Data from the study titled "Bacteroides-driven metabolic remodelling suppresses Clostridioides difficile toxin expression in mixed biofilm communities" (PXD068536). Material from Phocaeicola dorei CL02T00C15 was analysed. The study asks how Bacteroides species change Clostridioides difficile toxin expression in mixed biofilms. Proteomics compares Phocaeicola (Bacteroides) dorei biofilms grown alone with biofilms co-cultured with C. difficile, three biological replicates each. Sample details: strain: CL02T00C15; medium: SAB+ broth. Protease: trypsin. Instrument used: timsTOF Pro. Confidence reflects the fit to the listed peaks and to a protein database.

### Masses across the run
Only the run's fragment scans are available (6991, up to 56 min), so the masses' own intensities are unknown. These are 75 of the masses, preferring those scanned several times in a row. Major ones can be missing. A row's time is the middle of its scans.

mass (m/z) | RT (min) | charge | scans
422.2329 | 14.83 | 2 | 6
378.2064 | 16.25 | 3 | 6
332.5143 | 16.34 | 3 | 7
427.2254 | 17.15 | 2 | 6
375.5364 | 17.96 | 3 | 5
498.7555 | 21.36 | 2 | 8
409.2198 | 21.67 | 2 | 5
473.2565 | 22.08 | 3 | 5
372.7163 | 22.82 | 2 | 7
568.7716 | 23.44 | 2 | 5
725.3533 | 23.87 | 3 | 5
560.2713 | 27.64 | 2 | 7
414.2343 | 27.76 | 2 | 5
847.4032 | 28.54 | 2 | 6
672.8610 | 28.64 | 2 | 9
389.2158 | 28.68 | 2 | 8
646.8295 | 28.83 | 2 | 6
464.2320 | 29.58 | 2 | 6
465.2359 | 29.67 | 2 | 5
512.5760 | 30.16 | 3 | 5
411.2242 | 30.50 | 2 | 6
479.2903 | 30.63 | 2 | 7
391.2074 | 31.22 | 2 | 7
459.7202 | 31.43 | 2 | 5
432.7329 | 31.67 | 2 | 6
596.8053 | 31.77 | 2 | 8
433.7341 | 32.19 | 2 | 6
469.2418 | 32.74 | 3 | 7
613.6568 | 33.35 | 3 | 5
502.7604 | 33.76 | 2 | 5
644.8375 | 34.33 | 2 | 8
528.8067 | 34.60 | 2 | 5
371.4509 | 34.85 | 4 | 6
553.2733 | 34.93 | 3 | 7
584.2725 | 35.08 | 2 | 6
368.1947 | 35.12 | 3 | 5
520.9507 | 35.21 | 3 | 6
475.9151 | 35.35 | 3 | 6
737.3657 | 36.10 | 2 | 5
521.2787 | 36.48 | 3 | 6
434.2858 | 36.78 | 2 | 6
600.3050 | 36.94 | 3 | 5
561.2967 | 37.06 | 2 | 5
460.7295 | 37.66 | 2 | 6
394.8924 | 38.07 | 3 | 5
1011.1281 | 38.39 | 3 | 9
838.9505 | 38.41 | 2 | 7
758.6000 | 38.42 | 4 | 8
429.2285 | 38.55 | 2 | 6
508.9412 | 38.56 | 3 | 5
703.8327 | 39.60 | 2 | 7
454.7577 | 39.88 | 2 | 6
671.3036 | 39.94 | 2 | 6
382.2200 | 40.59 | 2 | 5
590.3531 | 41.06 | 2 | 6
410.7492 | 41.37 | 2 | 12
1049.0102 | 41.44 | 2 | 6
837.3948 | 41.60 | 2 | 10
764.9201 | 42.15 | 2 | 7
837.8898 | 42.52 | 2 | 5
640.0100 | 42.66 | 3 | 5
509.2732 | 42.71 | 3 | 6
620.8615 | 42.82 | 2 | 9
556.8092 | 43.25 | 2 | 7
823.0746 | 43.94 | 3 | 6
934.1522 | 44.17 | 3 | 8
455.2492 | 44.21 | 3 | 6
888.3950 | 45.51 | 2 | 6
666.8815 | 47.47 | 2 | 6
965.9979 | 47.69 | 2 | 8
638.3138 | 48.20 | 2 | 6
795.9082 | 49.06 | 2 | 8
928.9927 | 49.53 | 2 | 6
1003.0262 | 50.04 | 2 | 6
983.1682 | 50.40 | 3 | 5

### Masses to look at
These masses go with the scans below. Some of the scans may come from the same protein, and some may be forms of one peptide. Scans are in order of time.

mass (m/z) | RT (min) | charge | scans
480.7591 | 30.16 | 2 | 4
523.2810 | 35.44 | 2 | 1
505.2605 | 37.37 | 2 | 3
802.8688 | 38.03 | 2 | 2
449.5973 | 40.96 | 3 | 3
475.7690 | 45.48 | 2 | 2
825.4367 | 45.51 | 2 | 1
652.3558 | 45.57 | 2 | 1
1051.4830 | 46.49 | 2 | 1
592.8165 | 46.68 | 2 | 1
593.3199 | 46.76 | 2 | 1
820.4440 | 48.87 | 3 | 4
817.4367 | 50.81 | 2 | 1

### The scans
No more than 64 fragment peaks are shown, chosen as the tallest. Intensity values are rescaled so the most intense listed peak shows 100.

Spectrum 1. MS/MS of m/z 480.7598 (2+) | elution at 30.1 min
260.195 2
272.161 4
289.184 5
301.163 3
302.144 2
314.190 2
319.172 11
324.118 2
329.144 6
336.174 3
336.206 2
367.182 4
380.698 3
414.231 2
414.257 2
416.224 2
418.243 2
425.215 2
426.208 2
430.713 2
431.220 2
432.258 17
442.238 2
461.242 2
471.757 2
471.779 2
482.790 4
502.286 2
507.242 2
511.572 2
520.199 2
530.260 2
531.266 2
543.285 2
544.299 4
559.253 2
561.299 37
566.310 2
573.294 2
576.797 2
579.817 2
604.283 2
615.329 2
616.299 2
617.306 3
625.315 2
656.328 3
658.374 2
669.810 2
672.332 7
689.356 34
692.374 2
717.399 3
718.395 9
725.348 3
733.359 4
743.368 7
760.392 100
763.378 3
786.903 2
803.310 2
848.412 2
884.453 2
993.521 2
Ions assigned:
b3: 272.161
y3-H2O: 301.163
y3-NH3: 302.144
y3: 319.172
int. AQE: 329.144
y6-H2O^2+: 336.174
y7^2+: 380.698
y4: 432.258
p-H2O^2+: 471.757
y5-H2O: 543.285
y5: 561.299
b6-NH3: 625.315
y6-NH3: 672.332
y6: 689.356
y7-NH3: 743.368
y7: 760.392
Rank 1: SIAQELGSR - 0.99

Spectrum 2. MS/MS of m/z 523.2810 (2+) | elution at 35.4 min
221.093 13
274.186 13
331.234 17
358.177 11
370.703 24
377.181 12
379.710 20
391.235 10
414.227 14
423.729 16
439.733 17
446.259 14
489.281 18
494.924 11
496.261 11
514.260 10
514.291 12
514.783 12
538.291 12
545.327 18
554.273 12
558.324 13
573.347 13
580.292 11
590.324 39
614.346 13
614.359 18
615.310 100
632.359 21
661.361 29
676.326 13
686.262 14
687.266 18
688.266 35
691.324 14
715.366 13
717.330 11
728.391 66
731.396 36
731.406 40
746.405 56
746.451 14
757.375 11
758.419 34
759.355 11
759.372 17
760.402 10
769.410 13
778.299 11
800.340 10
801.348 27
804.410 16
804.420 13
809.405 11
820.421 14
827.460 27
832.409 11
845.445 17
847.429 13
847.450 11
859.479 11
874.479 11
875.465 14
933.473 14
Ions assigned:
y3: 331.234
y4: 446.259
y5: 545.327
y6-H2O: 614.346
y6: 632.359
y7-H2O: 728.391
y7: 746.405
y8: 859.479
Rank 1: DALNSVDALK - 0.99

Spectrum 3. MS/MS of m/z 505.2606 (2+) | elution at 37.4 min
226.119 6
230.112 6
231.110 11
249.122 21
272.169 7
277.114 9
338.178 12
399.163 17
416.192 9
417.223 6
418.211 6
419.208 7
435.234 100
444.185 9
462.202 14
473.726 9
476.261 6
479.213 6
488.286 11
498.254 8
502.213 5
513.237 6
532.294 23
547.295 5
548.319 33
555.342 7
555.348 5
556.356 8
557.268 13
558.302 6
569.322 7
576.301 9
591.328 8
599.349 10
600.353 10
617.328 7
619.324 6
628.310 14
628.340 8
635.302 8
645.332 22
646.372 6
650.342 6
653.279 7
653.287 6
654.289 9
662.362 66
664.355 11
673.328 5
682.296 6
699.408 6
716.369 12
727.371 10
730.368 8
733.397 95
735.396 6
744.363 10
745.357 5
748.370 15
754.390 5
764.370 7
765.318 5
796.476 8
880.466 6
Ions assigned:
a2: 249.122
b2: 277.114
y2: 338.178
y3-H2O: 417.223
y3-NH3: 418.211
y3: 435.234
b4-H2O: 444.185
b4: 462.202
y4: 548.319
b5-H2O: 557.268
y5-NH3: 645.332
y5: 662.362
y6-NH3: 716.369
y6: 733.397
y7: 880.466
Rank 1: EFANLPYR - 0.99

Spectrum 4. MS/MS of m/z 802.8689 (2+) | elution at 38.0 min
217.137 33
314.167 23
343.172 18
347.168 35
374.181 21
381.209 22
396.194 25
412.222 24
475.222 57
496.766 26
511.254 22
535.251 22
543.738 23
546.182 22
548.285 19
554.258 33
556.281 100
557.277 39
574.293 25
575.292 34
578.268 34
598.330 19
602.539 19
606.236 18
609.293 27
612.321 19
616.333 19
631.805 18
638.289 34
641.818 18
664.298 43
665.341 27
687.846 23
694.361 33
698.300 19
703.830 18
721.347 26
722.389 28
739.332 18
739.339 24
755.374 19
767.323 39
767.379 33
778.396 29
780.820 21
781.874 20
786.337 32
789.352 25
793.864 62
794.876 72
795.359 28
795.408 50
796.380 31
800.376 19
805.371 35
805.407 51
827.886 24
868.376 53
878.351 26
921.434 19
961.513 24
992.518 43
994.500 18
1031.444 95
Ions assigned:
a2: 217.137
y3: 347.168
b3: 374.181
b4: 475.222
b5-H2O: 556.281
b5: 574.293
y5: 638.289
y6: 767.323
p-H2O^2+: 793.864
y7: 868.376
y8: 1031.444
Rank 1: MLETVYTEYQGDR - 0.99

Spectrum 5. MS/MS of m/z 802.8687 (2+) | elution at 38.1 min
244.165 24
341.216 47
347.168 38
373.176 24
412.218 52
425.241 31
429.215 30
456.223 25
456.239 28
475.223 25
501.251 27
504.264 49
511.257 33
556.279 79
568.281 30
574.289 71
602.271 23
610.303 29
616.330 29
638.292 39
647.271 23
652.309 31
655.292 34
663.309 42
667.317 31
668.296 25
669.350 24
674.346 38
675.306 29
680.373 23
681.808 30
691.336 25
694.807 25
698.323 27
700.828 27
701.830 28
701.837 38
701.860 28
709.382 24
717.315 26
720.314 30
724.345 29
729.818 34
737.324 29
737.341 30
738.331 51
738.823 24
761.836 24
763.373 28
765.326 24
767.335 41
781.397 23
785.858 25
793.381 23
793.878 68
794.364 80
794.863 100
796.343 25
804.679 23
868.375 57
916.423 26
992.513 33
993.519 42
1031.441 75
The same precursor as scan 4 and at about the same time. Recurring here: scan 4's b4, b5, y3, y5, y6, y7 and y8.
Ions assigned:
y3: 347.168
b4: 475.223
b5-H2O: 556.279
b5: 574.289
y5: 638.292
b6: 737.341
y6: 767.335
p-NH3^2+: 794.364
p-NH3^2+ M+1: 794.863
y7: 868.375
y8: 1031.441
Rank 1: MLETVYTEYQGDR - 0.99

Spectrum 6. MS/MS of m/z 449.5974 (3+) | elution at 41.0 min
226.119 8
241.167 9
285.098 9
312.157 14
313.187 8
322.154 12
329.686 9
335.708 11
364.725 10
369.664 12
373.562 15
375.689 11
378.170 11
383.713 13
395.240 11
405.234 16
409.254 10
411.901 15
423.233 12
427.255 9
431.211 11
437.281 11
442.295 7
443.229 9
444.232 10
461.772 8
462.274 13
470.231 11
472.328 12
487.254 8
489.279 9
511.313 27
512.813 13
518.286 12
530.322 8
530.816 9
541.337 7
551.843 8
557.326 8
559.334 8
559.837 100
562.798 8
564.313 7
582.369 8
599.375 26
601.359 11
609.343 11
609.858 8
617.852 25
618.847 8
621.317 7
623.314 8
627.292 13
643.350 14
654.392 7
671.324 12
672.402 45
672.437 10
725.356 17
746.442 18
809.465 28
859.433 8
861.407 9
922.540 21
Ions assigned:
int. DPV: 312.157
y10^3+: 373.562
y7^2+: 405.234
y11^3+: 411.901
int. AEIL: 427.255
y8^2+: 461.772
y4: 472.328
y9^2+: 511.313
y10^2+: 559.837
y5: 601.359
y6-H2O: 654.392
y6: 672.402
y7: 809.465
y8: 922.540
Rank 1: IDPVLHAEILAR - 0.99

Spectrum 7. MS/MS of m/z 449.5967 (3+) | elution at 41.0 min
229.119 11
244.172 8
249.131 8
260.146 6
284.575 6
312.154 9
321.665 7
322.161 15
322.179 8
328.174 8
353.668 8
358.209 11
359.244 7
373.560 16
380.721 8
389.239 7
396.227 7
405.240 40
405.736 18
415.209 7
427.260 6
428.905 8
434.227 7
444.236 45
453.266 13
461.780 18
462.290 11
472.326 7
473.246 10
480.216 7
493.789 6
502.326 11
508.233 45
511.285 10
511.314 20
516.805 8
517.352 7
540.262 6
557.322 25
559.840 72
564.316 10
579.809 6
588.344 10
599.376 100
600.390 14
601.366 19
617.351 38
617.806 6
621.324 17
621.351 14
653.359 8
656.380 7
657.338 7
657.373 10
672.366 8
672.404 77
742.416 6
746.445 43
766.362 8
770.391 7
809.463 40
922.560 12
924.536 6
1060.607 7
Same precursor as scan 6 and at about the same time. The peaks in common include scan 6's y6, y7, y7^2+, y8, y8^2+, y9^2+, y10^2+ and y10^3+.
Ions assigned:
b2: 229.119
int. DPV: 312.154
y3: 359.244
y10^3+: 373.560
y7-H2O^2+: 396.227
y7^2+: 405.240
int. AEIL: 427.260
y8-NH3^2+: 453.266
y8^2+: 461.780
y4: 472.326
y9^2+: 511.314
y10^2+: 559.840
y5: 601.366
y11^2+: 617.351
b6-H2O: 657.373
y6: 672.404
y7: 809.463
y8: 922.560
Rank 1: IDPVLHAEILAR - 0.99

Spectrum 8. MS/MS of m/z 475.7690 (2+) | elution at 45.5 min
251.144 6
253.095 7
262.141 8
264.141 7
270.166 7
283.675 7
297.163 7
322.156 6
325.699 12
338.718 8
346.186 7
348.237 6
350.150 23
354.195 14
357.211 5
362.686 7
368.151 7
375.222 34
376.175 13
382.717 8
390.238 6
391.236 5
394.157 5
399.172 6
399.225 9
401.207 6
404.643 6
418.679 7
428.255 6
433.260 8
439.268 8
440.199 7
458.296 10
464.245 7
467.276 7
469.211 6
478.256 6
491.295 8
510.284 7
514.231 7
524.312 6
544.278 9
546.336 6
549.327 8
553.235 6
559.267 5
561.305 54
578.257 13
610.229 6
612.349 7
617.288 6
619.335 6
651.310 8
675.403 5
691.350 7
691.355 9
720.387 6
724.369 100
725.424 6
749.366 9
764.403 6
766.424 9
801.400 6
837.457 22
Ions assigned:
y2: 262.141
y3-H2O: 357.211
y5^2+: 362.686
y3: 375.222
b3: 390.238
y4-NH3: 544.278
y4: 561.305
y5: 724.369
y6: 837.457
Rank 1: IIYWLDK - 0.99

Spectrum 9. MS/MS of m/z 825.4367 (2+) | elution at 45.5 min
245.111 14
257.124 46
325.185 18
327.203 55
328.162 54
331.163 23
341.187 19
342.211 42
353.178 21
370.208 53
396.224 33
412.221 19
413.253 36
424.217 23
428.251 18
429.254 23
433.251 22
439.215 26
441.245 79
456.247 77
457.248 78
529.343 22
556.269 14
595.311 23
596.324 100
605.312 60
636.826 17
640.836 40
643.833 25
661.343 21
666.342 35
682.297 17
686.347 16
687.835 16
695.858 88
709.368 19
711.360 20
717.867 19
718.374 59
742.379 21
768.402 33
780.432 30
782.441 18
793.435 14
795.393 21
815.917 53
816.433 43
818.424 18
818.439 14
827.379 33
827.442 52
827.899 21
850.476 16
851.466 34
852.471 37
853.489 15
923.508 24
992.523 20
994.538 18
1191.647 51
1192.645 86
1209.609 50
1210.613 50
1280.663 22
Ions assigned:
b3: 257.124
a4: 342.211
b4-NH3: 353.178
b4: 370.208
a5: 413.253
b5-NH3: 424.217
b5: 441.245
b7: 595.311
y11^2+: 605.312
y12^2+: 640.836
y6: 682.297
b8: 742.379
p-CH4SO^2+: 793.435
y7: 795.393
p-H2O^2+: 816.433
y11: 1209.609
y11 M+1: 1210.613
y12: 1280.663
Rank 1: ANAIAPGFIITDM(ox)TAK - 0.90

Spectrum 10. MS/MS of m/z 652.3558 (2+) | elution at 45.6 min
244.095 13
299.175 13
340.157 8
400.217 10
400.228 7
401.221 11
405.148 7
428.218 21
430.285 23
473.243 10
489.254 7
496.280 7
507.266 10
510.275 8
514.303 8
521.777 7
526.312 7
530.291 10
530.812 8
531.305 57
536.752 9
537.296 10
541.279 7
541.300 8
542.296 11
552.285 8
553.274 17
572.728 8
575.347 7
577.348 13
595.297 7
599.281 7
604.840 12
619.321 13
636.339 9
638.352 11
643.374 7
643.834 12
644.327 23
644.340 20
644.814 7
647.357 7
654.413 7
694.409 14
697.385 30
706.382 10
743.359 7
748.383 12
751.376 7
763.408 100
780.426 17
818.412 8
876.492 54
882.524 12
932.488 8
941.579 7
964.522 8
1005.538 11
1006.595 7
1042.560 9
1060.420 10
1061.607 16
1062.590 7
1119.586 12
Ions assigned:
b3: 299.175
a4: 400.217
b4: 428.218
y4: 430.285
b5: 541.300
y5: 577.348
p-NH3^2+: 643.834
y6: 706.382
y7: 763.408
y8: 876.492
y9: 1005.538
y10: 1119.586
Rank 1: ALNELGEFGVVR - 0.99

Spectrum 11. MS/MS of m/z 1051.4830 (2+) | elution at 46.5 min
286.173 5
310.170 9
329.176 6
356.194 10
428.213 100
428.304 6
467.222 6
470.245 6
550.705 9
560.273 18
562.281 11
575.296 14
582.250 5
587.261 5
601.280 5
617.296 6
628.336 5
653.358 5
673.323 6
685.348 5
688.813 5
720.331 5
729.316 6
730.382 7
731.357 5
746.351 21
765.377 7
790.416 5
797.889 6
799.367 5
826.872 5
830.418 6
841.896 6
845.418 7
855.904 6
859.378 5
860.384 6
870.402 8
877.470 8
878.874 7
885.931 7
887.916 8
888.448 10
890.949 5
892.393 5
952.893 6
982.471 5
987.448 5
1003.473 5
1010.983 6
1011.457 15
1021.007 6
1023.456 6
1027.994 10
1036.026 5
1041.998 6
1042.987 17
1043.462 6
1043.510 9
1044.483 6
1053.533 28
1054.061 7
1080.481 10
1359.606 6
Ions assigned:
b5: 356.194
b6-H2O: 467.222
y4: 560.273
b7-NH3: 582.250
b8-NH3: 729.316
y6: 730.382
b8: 746.351
y7: 845.418
b9: 860.384
y17^2+: 987.448
b10: 1023.456
Rank 1: GAGAVENFNYYADGISYYK - 0.90

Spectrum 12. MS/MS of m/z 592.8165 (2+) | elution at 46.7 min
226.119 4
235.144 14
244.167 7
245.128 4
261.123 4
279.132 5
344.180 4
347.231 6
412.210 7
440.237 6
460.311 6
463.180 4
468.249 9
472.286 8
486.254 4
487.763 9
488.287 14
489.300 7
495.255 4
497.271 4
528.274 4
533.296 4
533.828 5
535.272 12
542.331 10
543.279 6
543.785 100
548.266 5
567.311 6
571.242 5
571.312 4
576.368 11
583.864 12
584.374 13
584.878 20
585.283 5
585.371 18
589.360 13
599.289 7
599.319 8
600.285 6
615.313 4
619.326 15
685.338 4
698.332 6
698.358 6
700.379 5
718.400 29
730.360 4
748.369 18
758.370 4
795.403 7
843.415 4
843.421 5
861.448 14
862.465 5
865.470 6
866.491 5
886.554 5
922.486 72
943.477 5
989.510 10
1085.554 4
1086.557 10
Ions assigned:
a2: 235.144
b2-H2O: 245.128
y3: 347.231
y4: 460.311
int. GFEE: 463.180
y9^2+: 543.279
y5: 589.360
y6-H2O: 700.379
y6: 718.400
y7: 865.470
y8: 922.486
y9: 1085.554
Rank 1: VYGFEELSLK - 0.99

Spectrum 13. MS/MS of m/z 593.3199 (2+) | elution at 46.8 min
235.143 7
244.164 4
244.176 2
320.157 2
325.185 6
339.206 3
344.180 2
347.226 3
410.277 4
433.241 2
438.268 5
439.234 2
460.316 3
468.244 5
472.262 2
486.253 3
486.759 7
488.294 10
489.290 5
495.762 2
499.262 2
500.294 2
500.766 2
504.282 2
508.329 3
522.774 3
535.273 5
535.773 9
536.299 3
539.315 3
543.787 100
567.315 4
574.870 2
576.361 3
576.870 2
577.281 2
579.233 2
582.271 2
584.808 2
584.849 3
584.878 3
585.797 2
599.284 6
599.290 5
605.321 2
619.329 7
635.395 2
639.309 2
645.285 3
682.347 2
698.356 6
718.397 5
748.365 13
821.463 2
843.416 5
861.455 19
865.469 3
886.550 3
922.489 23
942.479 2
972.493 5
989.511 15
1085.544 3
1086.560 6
Ions assigned:
a2: 235.143
b3: 320.157
y3: 347.226
y7^2+: 433.241
y4: 460.316
y6: 718.397
y7: 865.469
y8: 922.489
y9: 1085.544
Rank 1: VYGFEELSLK selected as M+1 - 0.80

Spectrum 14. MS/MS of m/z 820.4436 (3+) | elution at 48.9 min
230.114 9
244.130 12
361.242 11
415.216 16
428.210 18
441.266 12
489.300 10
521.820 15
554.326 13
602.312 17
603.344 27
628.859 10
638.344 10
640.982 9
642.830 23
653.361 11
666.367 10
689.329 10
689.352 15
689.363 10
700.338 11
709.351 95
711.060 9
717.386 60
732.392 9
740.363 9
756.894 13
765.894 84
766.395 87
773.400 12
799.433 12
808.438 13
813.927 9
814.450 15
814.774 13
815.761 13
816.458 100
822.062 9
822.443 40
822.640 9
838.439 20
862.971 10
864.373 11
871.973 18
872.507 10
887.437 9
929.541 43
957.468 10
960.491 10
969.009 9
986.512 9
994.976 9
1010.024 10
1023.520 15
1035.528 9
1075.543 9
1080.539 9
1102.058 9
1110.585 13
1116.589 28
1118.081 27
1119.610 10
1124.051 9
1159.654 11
Ions assigned:
int. KD: 244.130
y3: 361.242
int. SVDI: 415.216
y5: 489.300
y10^2+: 521.820
b5: 554.326
b11^2+: 602.312
y6: 603.344
y12^2+: 628.859
b12-H2O^2+: 642.830
b13-H2O^2+: 700.338
b13^2+: 709.351
y7: 717.386
b14-H2O^2+: 756.894
b14^2+: 765.894
b14^2+ M+1: 766.395
y8-NH3: 799.433
b15-NH3^2+: 813.927
p-H2O^3+: 814.450
p-NH3^3+: 814.774
y8: 816.458
b15^2+: 822.443
b16-H2O^2+: 862.971
b16^2+: 871.973
y9: 929.541
y19^2+: 1010.024
b10: 1116.589
Rank 1: VVNQIKDDFGSVDILVNNAGITK - 0.99

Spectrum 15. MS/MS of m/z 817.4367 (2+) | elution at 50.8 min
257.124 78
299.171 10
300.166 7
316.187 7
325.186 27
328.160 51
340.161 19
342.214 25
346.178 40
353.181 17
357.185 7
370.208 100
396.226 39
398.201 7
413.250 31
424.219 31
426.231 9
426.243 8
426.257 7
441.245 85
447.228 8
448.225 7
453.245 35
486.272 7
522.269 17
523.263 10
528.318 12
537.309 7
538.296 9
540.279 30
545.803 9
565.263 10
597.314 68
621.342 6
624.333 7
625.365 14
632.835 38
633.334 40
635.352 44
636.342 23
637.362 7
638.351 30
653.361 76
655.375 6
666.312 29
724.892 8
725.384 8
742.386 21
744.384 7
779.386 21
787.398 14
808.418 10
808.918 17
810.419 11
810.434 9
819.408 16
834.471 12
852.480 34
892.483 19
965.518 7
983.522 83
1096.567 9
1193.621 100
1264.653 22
Against scan 9, this peptide measures about 16.00 Da lighter. The peaks in common include that scan's b3, b4, b5 and b8. Shifted by that mass, divided by the ion's charge: that scan's y6 to 666.312, y11 to 1193.621, y11^2+ to 597.314, y12 to 1264.653, y12^2+ to 632.835.
Ions assigned:
b3: 257.124
int. NAI: 299.171
a4: 342.214
b4-NH3: 353.181
b4: 370.208
a5: 413.250
b5-NH3: 424.219
b5: 441.245
int. PGFII: 528.318
b6: 538.296
y10-NH3^2+: 540.279
y5: 565.263
y11^2+: 597.314
y12^2+: 632.835
y12^2+ M+1: 633.334
y6: 666.312
y14^2+: 724.892
b8: 742.386
p-NH3^2+: 808.918
y8: 892.483
y10: 1096.567
y11: 1193.621
y12: 1264.653
Rank 1: ANAIAPGFIITDMTAK - 0.99

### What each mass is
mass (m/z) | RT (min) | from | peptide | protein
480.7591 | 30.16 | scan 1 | SIAQELGSR | fabG
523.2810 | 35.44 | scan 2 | DALNSVDALK | Dihydrofolate reductase (A0AAX2R0D8)
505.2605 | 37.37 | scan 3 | EFANLPYR | Dihydrofolate reductase (A0AAX2R0D8)
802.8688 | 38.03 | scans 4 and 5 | MLETVYTEYQGDR | Dihydrofolate reductase (A0AAX2R0D8)
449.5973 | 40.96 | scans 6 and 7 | IDPVLHAEILAR | Dihydrofolate reductase (A0AAX2R0D8)
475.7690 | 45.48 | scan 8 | IIYWLDK | Dihydrofolate reductase (A0AAX2R0D8)
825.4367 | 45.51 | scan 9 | ANAIAPGFIITDM(ox)TAK | fabG
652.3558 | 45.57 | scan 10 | ALNELGEFGVVR | Minor fimbrium subunit Mfa1 C-terminal domain-containing protein (A0AAX2R1E7)
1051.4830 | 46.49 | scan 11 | GAGAVENFNYYADGISYYK | Minor fimbrium subunit Mfa1 C-terminal domain-containing protein (A0AAX2R1E7)
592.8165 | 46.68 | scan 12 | VYGFEELSLK | Dihydrofolate reductase (A0AAX2R0D8)
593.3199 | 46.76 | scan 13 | VYGFEELSLK selected as M+1 (uncertain) | Dihydrofolate reductase (A0AAX2R0D8), if the peptide is right
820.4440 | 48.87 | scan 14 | VVNQIKDDFGSVDILVNNAGITK | fabG
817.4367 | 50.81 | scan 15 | ANAIAPGFIITDMTAK | fabG

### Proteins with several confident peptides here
- Scans 1, 9, 14 and 15: 3 peptides of 3-oxoacyl-[acyl-carrier-protein] reductase (fabG, A0A076IUR5). These scans cover residues 74-96, 169-177 and 181-196 of its 248 residues.
- Scans 2, 3, 4, 5, 6, 7, 8 and 12: 6 peptides of Dihydrofolate reductase (E1J06_03775, A0AAX2R0D8). These scans cover residues 36-45, 78-90, 131-140, 244-250, 602-613 and 661-668 of its 670 residues. Scan 13 may belong here too.
- Scans 10 and 11: 2 peptides of Minor fimbrium subunit Mfa1 C-terminal domain-containing protein (E1J06_04755, A0AAX2R1E7). These scans cover residues 438-456 and 467-478 of its 530 residues.